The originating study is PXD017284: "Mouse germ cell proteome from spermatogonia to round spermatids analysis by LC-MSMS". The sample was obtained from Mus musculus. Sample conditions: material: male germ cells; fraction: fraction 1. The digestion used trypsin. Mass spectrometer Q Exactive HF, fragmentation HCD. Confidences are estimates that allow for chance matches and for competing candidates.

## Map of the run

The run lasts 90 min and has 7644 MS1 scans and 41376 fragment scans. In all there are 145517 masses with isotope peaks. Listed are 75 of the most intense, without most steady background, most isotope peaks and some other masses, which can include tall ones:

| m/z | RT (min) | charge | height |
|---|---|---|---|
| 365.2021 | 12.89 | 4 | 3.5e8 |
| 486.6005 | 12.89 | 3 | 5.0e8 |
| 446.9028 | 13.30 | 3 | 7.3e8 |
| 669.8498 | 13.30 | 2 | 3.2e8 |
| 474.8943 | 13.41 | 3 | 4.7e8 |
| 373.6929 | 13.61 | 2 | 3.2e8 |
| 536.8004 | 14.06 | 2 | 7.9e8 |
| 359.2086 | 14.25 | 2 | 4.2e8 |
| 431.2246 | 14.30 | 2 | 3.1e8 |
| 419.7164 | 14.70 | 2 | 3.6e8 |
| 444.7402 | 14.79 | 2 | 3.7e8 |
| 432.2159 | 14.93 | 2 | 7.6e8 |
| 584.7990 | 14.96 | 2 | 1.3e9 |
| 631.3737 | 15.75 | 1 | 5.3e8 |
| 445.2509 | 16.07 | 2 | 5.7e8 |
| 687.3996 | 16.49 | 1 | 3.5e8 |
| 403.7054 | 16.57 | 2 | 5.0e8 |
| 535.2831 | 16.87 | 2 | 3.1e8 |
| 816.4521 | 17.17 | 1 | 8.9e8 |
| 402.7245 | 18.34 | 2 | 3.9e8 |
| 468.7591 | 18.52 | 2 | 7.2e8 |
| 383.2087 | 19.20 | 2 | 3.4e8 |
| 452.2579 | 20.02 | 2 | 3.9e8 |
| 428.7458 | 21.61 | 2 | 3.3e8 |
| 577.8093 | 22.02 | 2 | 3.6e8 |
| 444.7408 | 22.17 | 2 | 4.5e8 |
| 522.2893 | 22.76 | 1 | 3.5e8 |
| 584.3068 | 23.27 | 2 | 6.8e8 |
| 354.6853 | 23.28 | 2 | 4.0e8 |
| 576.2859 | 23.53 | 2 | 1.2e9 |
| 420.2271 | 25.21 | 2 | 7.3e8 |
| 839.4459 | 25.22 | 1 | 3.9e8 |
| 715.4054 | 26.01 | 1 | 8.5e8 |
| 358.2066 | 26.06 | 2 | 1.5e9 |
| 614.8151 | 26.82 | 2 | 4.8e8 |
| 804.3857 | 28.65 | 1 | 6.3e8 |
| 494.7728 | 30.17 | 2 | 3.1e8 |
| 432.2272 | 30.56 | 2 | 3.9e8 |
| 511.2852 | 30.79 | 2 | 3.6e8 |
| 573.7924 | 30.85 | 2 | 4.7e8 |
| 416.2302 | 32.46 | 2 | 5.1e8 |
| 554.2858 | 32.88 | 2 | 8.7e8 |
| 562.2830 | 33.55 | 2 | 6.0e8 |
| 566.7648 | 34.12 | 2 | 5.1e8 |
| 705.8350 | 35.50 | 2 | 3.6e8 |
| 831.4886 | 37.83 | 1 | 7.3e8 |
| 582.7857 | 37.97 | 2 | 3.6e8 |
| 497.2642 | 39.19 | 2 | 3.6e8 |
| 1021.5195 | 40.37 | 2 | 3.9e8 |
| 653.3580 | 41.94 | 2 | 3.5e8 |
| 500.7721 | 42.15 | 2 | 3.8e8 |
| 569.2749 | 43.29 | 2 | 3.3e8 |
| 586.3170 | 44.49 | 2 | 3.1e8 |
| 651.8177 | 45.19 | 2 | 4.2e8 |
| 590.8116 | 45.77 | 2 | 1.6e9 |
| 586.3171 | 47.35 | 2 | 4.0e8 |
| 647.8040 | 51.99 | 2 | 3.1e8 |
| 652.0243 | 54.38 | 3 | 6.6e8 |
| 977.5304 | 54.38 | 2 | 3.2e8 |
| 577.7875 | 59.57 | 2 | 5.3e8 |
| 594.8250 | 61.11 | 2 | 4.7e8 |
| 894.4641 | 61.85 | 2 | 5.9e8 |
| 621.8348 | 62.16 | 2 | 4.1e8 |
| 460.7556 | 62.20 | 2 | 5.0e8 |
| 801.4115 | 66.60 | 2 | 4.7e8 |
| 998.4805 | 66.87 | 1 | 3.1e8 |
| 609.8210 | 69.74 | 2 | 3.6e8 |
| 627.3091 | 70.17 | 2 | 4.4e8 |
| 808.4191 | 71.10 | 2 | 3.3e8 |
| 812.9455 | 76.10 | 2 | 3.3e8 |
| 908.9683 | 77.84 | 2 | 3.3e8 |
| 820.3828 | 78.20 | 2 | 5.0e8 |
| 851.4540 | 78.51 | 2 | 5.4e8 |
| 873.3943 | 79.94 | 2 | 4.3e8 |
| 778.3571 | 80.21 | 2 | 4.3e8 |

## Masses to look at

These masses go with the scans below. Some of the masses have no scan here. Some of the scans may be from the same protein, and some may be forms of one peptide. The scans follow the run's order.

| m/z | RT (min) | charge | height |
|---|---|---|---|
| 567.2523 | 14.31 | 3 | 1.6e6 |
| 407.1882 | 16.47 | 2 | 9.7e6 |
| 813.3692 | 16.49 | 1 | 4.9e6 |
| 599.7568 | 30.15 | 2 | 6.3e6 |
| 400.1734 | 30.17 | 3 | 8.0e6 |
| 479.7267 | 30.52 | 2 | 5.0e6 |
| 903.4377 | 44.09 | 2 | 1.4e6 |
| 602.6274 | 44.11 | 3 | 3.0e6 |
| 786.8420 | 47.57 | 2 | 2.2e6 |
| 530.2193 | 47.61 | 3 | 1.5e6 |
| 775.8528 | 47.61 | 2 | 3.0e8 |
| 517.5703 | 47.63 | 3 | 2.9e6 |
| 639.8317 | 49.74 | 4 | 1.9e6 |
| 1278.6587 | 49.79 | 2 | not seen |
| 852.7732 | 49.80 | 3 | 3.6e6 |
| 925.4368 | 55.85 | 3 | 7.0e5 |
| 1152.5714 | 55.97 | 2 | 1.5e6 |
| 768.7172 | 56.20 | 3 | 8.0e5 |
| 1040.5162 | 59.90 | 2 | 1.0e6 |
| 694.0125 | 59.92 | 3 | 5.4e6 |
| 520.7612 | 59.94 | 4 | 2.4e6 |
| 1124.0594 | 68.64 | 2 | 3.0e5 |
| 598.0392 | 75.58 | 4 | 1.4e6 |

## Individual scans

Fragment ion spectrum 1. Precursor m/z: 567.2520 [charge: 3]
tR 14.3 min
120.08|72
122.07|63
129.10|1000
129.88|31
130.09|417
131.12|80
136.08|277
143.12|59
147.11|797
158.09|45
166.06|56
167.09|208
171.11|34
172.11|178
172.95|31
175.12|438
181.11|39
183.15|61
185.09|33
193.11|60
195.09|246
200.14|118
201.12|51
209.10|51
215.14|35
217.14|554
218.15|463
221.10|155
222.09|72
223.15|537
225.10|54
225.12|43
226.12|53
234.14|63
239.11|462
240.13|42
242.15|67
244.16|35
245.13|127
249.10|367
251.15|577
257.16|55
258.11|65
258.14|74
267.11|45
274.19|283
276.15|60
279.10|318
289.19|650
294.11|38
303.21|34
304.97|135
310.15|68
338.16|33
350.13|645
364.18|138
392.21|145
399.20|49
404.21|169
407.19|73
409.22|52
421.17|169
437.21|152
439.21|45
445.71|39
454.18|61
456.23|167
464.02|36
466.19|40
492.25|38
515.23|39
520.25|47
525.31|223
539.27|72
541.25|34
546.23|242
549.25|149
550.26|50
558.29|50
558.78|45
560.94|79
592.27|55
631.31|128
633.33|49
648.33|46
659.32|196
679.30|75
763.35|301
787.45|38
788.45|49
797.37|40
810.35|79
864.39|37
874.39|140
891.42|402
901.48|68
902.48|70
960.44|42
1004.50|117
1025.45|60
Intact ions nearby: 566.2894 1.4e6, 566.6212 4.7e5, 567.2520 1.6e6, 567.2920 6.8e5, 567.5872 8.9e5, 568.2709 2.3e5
Call: THAVEHSQMSGQMEK
Probability correct: 0.99
Alternatives: -
Matched peaks:
129.10	y1-H2O
147.11	y1
239.11	b2
130.09	y1-NH3
546.23	b10-NH3 2+
221.10	b2-H2O
810.35	y7
679.30	y6
258.14	y2-H2O
407.19	y3
310.15	b3
276.15	y2
1025.45	y9
592.27	y5
409.22	b4
520.25	b5-H2O
445.71	b8 2+
338.16	b6 2+

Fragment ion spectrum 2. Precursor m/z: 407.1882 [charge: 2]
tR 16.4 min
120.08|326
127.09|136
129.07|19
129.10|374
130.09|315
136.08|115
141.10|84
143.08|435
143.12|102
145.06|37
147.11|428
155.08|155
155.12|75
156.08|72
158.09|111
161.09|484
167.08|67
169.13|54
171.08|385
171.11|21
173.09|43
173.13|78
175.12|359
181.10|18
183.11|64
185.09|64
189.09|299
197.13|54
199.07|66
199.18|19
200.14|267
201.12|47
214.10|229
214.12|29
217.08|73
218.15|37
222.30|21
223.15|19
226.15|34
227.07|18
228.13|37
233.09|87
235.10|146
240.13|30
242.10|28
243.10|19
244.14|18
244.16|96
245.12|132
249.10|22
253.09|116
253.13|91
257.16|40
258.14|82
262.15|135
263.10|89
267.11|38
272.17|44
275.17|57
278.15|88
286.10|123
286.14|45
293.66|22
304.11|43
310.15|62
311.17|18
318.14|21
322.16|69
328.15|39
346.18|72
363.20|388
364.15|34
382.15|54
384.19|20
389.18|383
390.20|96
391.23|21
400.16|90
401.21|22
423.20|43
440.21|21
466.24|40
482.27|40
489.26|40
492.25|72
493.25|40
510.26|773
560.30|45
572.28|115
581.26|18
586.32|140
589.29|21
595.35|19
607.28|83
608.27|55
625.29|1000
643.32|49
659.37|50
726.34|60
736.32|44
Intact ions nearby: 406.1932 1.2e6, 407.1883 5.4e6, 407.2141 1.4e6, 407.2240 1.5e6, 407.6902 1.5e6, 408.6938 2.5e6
Call: STDFTSR
Probability correct: 0.99
Alternatives: -
Matched peaks:
625.29	y5
510.26	y4
161.09	a2
363.20	y3
171.08	b2-H2O
175.12	y1
120.08	Imm-F
189.09	b2
235.10	int. DF-CO
262.15	y2
245.12	y2-NH3
286.10	b3-H2O
158.09	y1-NH3
263.10	int. DF
607.28	y5-H2O
217.08	int. TD
492.25	y4-H2O
199.07	int. TD-H2O
726.34	y6
608.27	y5-NH3
304.11	b3
364.15	int. TDF
244.14	y2-H2O

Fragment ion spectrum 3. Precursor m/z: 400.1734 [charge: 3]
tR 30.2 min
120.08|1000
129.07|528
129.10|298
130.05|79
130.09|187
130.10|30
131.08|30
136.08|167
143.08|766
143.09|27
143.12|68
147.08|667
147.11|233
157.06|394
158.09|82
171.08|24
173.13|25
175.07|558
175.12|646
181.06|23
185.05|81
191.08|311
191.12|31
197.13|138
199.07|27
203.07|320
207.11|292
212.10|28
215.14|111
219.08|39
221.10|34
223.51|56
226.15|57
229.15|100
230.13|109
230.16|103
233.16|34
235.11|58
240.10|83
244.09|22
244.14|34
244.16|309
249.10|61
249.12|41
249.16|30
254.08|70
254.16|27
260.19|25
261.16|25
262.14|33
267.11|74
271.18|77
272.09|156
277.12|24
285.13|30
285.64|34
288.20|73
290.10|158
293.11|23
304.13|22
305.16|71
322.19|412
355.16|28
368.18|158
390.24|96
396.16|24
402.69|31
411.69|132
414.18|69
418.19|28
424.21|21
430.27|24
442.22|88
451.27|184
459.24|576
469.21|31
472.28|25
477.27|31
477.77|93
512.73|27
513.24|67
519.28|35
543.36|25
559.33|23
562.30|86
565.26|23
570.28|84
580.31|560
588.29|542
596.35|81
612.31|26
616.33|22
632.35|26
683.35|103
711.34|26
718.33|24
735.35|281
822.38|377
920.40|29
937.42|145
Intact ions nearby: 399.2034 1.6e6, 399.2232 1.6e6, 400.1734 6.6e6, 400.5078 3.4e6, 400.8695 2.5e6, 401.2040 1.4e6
Call: SSSDSFEHFR
Probability correct: 0.99
Alternatives: -
Matched peaks:
120.08	Imm-F
147.08	a2
175.12	y1
459.24	y3
175.07	b2
588.29	y4
322.19	y2
157.06	b2-H2O
822.38	y6
203.07	int. SD
207.11	int. SF-CO
735.35	y5
290.10	int. SSD
368.18	y5 2+
272.09	int. SSD-H2O
937.42	y7
411.69	y6 2+
230.13	y3 2+
442.22	y3-NH3
570.28	y4-H2O
158.09	y1-NH3
185.05	int. SD-H2O
267.11	int. EH
305.16	y2-NH3
414.18	int. FEH
249.10	int. EH-H2O
235.11	int. SF
249.12	int. FE-CO
285.64	y4-H2O 2+
469.21	y7 2+
402.69	y6-H2O 2+
285.13	int. HF
512.73	y8 2+
277.12	int. FE
718.33	y5-NH3
396.16	int. FEH-H2O
244.09	b3-H2O

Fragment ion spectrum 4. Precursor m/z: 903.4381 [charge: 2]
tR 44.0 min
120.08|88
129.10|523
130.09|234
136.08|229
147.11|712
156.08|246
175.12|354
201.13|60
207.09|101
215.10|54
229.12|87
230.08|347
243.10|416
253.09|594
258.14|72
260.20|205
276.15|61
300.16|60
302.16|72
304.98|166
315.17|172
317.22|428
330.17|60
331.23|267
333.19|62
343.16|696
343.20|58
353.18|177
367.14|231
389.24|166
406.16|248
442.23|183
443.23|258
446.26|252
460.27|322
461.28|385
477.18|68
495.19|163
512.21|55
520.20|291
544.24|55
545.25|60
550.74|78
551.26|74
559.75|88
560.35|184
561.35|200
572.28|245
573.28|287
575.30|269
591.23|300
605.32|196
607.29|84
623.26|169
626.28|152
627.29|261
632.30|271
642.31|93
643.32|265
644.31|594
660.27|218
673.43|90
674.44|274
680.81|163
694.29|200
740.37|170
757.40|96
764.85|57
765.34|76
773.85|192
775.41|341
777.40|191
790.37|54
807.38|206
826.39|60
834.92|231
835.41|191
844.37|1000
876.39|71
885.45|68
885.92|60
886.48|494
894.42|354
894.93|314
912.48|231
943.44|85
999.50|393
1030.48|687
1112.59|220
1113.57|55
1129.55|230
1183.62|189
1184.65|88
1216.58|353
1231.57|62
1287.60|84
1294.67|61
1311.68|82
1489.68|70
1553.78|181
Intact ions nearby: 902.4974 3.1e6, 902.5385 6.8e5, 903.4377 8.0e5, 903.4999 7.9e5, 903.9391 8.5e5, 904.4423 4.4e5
Call: HN(+0.98)NQQALSHSIEEGLK
Probability correct: 0.98
Alternatives: -
Matched peaks:
147.11	y1
253.09	b2
129.10	y1-H2O
317.22	y3
999.50	y9
775.41	y7
894.93	p-NH3 2+
575.30	y5
446.26	y4
130.09	y1-NH3
834.92	y15 2+
912.48	y8
367.14	b3
1112.59	y10
807.38	b7
260.20	y2
694.29	b6
773.85	b14 2+
777.40	y14 2+
1183.62	y11
1553.78	y14
623.26	b5
495.19	b4
680.81	b12 2+
757.40	y7-H2O
559.75	b10 2+
607.29	b11-H2O 2+
1311.68	y12
550.74	b10-H2O 2+
765.34	b14-NH3 2+
876.39	b8-H2O
1489.68	b13
477.18	b4-H2O
1231.57	b11
1294.67	y12-NH3
826.39	y15-NH3 2+
330.17	int. SIE
764.85	b14-H2O 2+

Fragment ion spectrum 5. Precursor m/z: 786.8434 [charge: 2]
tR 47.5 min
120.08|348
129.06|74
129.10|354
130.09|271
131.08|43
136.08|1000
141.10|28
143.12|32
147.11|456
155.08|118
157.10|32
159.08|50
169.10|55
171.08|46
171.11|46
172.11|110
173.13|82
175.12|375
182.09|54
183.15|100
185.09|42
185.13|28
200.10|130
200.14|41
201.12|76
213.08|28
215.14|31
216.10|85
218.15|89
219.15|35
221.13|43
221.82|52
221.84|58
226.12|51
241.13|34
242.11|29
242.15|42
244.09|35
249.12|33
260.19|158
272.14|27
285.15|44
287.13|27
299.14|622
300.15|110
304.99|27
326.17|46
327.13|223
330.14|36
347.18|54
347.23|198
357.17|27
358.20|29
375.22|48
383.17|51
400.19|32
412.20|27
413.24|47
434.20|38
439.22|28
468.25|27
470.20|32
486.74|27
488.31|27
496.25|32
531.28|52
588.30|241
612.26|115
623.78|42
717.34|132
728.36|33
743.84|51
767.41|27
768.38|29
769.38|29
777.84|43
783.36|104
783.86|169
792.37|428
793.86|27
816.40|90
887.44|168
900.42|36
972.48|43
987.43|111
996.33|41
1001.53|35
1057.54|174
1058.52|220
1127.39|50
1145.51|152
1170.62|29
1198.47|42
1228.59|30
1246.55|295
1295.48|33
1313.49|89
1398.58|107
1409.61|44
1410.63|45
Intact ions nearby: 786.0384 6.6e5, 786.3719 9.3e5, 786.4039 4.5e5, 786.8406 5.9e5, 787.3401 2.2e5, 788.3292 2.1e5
Call: YYTSASGDEMVSLK with a sodium ion in place of a proton (+21.982 Da) (unlocalised)
Probability correct: 0.90
Alternatives: -
Matched peaks:
136.08	Imm-Y
299.14	a2
147.11	y1
129.10	y1-H2O
1246.55	y12
130.09	y1-NH3
327.13	b2
347.23	y3
260.19	y2
1145.51	y11
987.43	y9
1313.49	b12
216.10	int. ASG
1127.39	b10
1409.61	y13
777.84	p-H2O 2+
623.78	y12 2+
996.33	b9
900.42	y8
1295.48	b12-H2O
728.36	y6
400.19	a3

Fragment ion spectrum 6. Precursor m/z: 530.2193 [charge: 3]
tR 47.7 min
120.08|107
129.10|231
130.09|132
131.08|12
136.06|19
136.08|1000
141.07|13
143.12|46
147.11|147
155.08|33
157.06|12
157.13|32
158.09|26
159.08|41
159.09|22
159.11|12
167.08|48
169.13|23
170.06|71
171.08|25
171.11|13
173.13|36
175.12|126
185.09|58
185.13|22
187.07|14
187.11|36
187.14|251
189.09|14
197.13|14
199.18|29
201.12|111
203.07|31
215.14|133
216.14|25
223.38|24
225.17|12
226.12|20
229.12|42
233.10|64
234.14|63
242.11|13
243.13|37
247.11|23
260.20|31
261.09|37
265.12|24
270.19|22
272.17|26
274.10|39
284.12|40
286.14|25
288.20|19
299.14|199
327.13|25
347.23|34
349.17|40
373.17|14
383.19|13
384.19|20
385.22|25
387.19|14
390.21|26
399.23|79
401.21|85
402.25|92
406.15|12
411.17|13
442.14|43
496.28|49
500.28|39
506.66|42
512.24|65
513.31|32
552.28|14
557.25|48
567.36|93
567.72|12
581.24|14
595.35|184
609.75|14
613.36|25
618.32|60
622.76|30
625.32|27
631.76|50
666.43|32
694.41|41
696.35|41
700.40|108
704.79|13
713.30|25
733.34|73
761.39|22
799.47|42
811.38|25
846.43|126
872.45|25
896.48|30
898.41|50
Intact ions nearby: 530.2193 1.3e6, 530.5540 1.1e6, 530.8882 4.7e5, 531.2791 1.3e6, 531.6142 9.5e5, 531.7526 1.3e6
Call: YYTSASGDEMVSLK, carrying a calcium ion in place of two protons (+37.947 Da) at an undetermined site
Probability correct: 0.40
Alternatives: none of these (0.60)
Matched peaks:
136.08	Imm-Y
129.10	y1-H2O
299.14	a2
147.11	y1
215.14	y4-NH3 2+
130.09	y1-NH3
631.76	y12 2+
347.23	y3
260.20	y2
622.76	y12-H2O 2+
327.13	b2
713.30	y13 2+
581.24	y11 2+
704.79	y13-NH3 2+

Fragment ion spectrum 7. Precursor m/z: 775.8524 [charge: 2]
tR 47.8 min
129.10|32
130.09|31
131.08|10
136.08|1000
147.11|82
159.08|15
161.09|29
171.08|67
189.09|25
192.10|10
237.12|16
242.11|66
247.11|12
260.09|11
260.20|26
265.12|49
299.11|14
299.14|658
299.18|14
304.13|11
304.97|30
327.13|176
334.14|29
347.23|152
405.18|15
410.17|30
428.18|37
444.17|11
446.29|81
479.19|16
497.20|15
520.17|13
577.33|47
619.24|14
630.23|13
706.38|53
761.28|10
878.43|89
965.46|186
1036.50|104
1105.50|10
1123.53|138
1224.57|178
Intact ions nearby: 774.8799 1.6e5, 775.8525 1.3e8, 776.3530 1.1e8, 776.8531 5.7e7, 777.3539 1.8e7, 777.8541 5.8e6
Relative to scan 5, this peptide measures about 21.98 Da lighter. Shared peaks include that scan's b2, y1, y2 and y3. Moved by the same mass: that scan's y6 to 706.38, y8 to 878.43, y9 to 965.46, y11 to 1123.53, y12 to 1224.57.
Call: YYTSASGDEMVSLK
Probability correct: 0.99
Alternatives: -
Matched peaks:
136.08	Imm-Y
299.14	a2
965.46	y9
1224.57	y12
327.13	b2
347.23	y3
1123.53	y11
1036.50	y10
878.43	y8
147.11	y1
446.29	y4
171.08	int. TS-H2O
706.38	y6
265.12	int. YT
577.33	y5
428.18	b3
129.10	y1-H2O
130.09	y1-NH3
410.17	b3-H2O
161.09	int. TS-CO
260.20	y2
189.09	int. TS
237.12	int. YT-CO
497.20	b4-H2O
159.08	int. SA
247.11	int. YT-H2O
260.09	int. SGD
131.08	int. SA-CO

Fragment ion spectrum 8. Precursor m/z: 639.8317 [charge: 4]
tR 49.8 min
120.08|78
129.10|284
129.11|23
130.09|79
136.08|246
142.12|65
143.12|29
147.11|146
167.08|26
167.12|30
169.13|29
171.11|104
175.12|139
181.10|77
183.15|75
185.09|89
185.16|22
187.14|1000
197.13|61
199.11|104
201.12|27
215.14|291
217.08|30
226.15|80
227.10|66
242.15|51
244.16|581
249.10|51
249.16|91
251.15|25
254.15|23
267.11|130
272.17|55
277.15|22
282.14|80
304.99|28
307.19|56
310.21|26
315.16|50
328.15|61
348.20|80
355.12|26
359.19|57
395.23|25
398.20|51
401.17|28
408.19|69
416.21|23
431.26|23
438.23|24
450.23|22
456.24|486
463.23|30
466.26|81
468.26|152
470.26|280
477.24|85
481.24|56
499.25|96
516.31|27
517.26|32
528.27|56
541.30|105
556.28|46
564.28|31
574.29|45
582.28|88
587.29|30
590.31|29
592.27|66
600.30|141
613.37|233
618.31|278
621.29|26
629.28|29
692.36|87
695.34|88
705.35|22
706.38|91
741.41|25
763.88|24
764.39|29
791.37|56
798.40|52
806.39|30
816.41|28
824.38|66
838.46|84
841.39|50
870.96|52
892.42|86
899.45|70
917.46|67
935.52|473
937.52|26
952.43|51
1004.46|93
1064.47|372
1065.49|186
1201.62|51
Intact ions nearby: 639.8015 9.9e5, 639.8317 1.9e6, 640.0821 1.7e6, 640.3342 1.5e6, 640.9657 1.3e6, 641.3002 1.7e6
Call: KADTTTPTTIDPIHEPPSLAPEPK
Probability correct: 0.99
Alternatives: -
Matched peaks:
244.16	y2
935.52	y9
129.10	y1-H2O
470.26	y4
618.31	b6
468.26	y9 2+
147.11	y1
600.30	b6-H2O
541.30	y5
499.25	b5-H2O
706.38	y13 2+
477.24	int. PIHE
838.46	y8
466.26	int. PPSLA
348.20	int. PIH
282.14	int. PPS
226.15	y2-H2O
130.09	y1-NH3
899.45	b9-H2O
917.46	b9
528.27	int. PTTID
870.96	y16 2+
798.40	b8-H2O
1201.62	y11
398.20	b4-H2O
315.16	b3
517.26	b5
564.28	b11-H2O 2+
463.23	int. DPIH
764.39	y14 2+ M+1
816.41	b8
395.23	int. PPSL
741.41	y7
763.88	y14 2+
416.21	b4
450.23	b9-H2O 2+

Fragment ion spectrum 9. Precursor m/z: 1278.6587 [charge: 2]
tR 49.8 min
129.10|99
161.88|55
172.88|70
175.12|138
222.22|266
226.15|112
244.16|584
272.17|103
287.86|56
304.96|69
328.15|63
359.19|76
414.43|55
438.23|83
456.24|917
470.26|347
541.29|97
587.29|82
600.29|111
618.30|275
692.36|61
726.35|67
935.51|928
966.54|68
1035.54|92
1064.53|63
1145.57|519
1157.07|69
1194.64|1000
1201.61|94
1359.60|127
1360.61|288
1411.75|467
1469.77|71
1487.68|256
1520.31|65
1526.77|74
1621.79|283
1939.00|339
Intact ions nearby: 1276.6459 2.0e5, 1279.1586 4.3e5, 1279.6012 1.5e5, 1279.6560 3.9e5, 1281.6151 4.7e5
Same neutral mass as scan 8, in a different charge state and at about the same time. The peaks in common include that scan's b6, y2, y4, y5, y9 and y11.
Call: KADTTTPTTIDPIHEPPSLAPEPK
Probability correct: 0.90
Alternatives: -
Matched peaks:
935.51	y9
244.16	y2
1145.57	b11
1411.75	y13
470.26	y4
1939.00	y18
1621.79	b15
618.30	b6
226.15	y2-H2O
600.29	b6-H2O
129.10	y1-H2O
541.29	y5
1201.61	y11
1526.77	y14
1157.07	b22 2+
1064.53	y10

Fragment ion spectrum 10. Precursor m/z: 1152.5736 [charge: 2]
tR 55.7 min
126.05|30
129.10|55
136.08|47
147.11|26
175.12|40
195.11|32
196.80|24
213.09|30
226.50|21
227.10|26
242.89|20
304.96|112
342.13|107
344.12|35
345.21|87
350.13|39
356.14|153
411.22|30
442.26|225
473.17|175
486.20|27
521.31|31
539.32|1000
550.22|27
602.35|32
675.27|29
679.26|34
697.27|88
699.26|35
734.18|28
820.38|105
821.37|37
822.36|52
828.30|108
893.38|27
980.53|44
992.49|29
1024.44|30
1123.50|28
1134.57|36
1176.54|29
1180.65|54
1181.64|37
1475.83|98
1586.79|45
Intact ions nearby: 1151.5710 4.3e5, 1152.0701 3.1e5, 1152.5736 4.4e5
Call: MPDEPEEPVVTVSSPAVPPPTK via the M+1 peak
Probability correct: 0.99
Alternatives: -
Matched peaks:
539.32	y5
442.26	y4
473.17	b4
356.14	int. EPE
828.30	b7
342.13	int. PDE
1475.83	y15
697.27	int. PDEPEE
345.21	y3
129.10	y1-H2O
1180.65	y12
980.53	y10
344.12	b3
699.26	b6
195.11	int. PP
521.31	y5-H2O
213.09	int. PD
1024.44	b9
1123.50	b10
227.10	int. EP
147.11	y1

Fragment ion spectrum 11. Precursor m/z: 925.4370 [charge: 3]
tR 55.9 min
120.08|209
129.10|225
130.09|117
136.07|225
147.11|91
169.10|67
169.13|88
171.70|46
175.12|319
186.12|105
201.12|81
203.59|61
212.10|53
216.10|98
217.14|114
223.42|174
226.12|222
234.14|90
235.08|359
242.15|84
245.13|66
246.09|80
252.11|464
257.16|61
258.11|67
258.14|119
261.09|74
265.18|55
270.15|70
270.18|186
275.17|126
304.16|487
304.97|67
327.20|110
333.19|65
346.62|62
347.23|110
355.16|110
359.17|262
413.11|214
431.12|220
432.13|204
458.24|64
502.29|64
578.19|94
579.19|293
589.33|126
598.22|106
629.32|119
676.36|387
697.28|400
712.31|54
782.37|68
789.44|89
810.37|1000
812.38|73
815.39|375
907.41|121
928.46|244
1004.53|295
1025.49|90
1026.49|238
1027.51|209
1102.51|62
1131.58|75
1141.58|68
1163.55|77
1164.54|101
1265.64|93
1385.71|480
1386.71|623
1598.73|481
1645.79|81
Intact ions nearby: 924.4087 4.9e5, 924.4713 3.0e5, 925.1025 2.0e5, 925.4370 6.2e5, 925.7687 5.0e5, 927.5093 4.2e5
Call: SGNSHDVLPQESQENFSQISSNIQK via the M+1 peak
Probability correct: 0.98
Alternatives: -
Matched peaks:
810.37	b8
697.28	b7
676.36	y6
1004.53	y9
129.10	y1-H2O
120.08	Imm-F
589.33	y5
275.17	y2
907.41	b9
258.14	y2-NH3
130.09	y1-NH3
355.16	int. PQE
598.22	b6
1164.54	b11
1265.64	y11
147.11	y1
789.44	y7
782.37	a8
502.29	y4
257.16	y2-H2O

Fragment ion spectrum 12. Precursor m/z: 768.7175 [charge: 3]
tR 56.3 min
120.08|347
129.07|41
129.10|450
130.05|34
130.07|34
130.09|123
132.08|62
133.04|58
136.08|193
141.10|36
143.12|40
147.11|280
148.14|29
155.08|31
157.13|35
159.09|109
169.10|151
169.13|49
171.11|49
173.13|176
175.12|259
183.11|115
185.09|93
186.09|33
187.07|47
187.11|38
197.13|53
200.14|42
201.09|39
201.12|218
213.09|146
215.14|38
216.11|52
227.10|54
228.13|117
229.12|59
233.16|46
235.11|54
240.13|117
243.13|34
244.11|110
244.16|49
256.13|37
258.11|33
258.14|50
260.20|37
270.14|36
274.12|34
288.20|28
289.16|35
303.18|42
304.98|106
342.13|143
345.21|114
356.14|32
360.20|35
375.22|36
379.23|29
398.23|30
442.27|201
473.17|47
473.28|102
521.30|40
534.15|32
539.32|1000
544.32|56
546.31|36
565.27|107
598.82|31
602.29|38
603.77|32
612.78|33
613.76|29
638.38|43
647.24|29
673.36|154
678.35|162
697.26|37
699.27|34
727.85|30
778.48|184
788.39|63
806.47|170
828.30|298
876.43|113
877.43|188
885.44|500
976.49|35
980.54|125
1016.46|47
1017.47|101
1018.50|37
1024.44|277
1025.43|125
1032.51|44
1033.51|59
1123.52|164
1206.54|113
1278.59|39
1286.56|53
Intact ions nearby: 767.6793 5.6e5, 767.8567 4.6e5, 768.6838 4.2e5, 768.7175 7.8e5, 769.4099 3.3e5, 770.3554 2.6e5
Call: MPDEPEEPVVTVSSPAVPPPTK via the M+1 peak
Probability correct: 0.99
Alternatives: -
Matched peaks:
539.32	y5
129.10	y1-H2O
828.30	b7
147.11	y1
1024.44	b9
442.27	y4
806.47	y8
342.13	int. PDE
980.54	y10
130.09	y1-NH3
345.21	y3
1206.54	b11-H2O
473.17	b4
638.38	y6
521.30	y5-H2O
256.13	int. SPA
697.26	int. PDEPEE
699.27	b6
356.14	int. EPE

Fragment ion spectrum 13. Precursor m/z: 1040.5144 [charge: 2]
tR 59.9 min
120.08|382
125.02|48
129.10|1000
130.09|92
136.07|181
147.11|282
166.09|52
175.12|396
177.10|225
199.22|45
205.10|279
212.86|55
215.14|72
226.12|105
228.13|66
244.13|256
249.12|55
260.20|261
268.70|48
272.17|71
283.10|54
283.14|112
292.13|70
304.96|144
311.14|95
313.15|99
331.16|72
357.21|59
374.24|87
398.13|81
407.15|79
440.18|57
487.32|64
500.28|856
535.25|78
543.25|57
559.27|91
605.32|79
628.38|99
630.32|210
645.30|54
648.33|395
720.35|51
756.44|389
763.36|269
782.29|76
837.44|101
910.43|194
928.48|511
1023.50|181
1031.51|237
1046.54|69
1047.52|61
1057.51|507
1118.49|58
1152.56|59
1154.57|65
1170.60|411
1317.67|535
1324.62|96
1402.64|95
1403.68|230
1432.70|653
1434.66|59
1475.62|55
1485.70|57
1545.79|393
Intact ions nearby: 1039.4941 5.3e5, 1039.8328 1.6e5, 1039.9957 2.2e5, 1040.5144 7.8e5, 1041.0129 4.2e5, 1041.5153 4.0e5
Call: GFSDKLDFLEGDQKPVER
Probability correct: 0.99
Alternatives: -
Matched peaks:
500.28	y4
1432.70	y12
1317.67	y11
928.48	y8
1057.51	y9
1170.60	y10
175.12	y1
648.33	b6
1545.79	y13
756.44	y6
120.08	Imm-F
205.10	b2
763.36	b7
244.13	int. DK
1031.51	p-H2O 2+
177.10	a2
630.32	b6-H2O
910.43	b8
837.44	y14 2+
313.15	int. SDK-H2O
628.38	y5
1324.62	b12
407.15	b4
535.25	b5
331.16	int. SDK
292.13	b3
1152.56	b10
357.21	int. DKL
1434.66	b13-H2O

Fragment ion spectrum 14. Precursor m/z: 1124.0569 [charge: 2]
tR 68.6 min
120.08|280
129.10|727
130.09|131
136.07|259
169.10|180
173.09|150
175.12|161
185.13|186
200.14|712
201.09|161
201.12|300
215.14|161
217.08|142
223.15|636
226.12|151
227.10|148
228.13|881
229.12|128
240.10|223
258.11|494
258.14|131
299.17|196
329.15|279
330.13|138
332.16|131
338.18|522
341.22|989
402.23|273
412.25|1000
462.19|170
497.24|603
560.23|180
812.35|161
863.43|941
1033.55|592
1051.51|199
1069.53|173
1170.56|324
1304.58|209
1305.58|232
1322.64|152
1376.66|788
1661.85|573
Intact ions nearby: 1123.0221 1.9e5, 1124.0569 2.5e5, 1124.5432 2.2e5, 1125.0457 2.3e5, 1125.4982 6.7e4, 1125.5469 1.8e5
Call: NLLAITEDPEVSTPSYNPSAK via the M+1 peak
Probability correct: 0.90
Alternatives: -
Matched peaks:
412.25	b4
341.22	b3
863.43	y8
228.13	b2
1376.66	y13
129.10	y1-H2O
200.14	a2
201.12	y2-NH3
402.23	y4
136.07	Imm-Y
1051.51	y10
185.13	int. LA
215.14	int. IT
227.10	int. PE
130.09	y1-NH3
229.12	int. EV

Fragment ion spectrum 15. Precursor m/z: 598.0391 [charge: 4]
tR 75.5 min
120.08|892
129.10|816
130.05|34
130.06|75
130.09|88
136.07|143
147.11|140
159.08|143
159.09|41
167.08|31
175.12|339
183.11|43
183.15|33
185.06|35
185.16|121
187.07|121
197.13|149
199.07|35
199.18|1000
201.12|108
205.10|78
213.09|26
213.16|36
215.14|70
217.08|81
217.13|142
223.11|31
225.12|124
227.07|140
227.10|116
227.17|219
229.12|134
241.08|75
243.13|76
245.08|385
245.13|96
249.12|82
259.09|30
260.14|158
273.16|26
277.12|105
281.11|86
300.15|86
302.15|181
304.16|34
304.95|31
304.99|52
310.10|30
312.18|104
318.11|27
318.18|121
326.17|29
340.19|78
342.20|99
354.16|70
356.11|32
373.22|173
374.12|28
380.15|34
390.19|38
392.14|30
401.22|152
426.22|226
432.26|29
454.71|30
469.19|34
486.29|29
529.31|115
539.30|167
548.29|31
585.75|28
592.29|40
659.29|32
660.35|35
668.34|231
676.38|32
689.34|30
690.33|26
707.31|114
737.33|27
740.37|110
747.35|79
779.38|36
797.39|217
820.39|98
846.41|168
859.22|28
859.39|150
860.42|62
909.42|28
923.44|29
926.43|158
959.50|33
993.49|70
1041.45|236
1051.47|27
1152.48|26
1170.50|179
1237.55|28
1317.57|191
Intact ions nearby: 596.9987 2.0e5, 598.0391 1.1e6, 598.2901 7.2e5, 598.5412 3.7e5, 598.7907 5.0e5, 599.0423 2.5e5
Call: LIDAMKPFGVFEDEEELNHR
Probability correct: 0.99
Alternatives: -
Matched peaks:
199.18	a2
120.08	Imm-F
245.08	int. ED
175.12	y1
1041.45	y8
668.34	y5
426.22	y3
227.17	b2
797.39	y6
1317.57	y10
302.15	int. PFG
1170.50	y9
373.22	int. KPF
539.30	y4
260.14	int. MK
926.43	y7
401.22	int. PFGV
859.39	y14 2+
159.08	int. DA-CO
217.13	int. PF-CO
227.07	int. ED-H2O
229.12	int. ID
225.12	int. EL-H2O
187.07	int. DA
201.12	int. ID-CO
277.12	int. FE
312.18	y2
342.20	b3
245.13	int. PF
300.15	int. IDA
249.12	int. FE-CO
217.08	int. ED-CO
205.10	y3-NH3 2+
243.13	int. EL
241.08	int. EE-H2O
215.14	int. EL-CO
390.19	y6-H2O 2+
779.38	y6-H2O
304.16	int. FGV
356.11	int. EDE-H2O
659.29	y10 2+
548.29	int. PFGVF
392.14	int. FED
454.71	y7-H2O 2+
259.09	int. EE
923.44	y15 2+
374.12	int. EDE
585.75	y9 2+
737.33	y12 2+
318.11	int. DAM
1152.48	y9-H2O

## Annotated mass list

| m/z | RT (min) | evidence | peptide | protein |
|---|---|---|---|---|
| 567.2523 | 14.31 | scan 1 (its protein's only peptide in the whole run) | THAVEHSQMSGQMEK | Zfp646 (rests on one peptide) |
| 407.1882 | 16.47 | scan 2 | STDFTSR | Dhx15 |
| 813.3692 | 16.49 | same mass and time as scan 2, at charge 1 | STDFTSR | Dhx15 |
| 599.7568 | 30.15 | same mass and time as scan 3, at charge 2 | SSSDSFEHFR | Brd4 |
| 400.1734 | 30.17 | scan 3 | SSSDSFEHFR | Brd4 |
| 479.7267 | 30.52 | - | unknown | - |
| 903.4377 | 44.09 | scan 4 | HN(+0.98)NQQALSHSIEEGLK | Rnf2 |
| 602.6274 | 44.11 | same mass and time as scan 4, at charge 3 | HN(+0.98)NQQALSHSIEEGLK | Rnf2 |
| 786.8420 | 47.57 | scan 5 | YYTSASGDEMVSLK plus a sodium ion in place of a proton (+21.982 Da), site not determined | Hsp90aa1 |
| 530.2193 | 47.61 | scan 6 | YYTSASGDEMVSLK and a calcium ion in place of two protons (+37.947 Da), position not fixed by the fragments (only a guess) | Hsp90aa1, if the peptide is right |
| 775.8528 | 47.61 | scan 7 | YYTSASGDEMVSLK | Hsp90aa1 |
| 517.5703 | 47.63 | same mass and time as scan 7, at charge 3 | YYTSASGDEMVSLK | Hsp90aa1 |
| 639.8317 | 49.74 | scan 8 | KADTTTPTTIDPIHEPPSLAPEPK | Brd4 |
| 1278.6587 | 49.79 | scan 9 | KADTTTPTTIDPIHEPPSLAPEPK | Brd4 |
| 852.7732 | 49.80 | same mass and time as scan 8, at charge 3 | KADTTTPTTIDPIHEPPSLAPEPK | Brd4 |
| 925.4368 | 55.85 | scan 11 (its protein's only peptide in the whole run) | SGNSHDVLPQESQENFSQISSNIQK via the M+1 peak | Npat (rests on one peptide) |
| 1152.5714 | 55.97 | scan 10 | MPDEPEEPVVTVSSPAVPPPTK via the M+1 peak | Brd4 |
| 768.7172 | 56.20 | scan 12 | MPDEPEEPVVTVSSPAVPPPTK via the M+1 peak | Brd4 |
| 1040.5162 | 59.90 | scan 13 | GFSDKLDFLEGDQKPVER | Ebna1bp2 |
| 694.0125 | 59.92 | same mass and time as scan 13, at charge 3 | GFSDKLDFLEGDQKPVER | Ebna1bp2 |
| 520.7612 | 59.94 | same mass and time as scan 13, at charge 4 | GFSDKLDFLEGDQKPVER | Ebna1bp2 |
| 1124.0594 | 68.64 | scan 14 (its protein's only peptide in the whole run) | NLLAITEDPEVSTPSYNPSAK via the M+1 peak | Pdzrn3 (rests on one peptide) |
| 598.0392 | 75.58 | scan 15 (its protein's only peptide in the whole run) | LIDAMKPFGVFEDEEELNHR | Papolg (rests on one peptide) |

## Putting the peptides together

- Scans 3, 8, 9, 10 and 12: 3 peptides of Bromodomain-containing protein 4 (Brd4, Q9ESU6). These scans cover residues 292-315, 458-479 and 1255-1264 of its 1400 residues.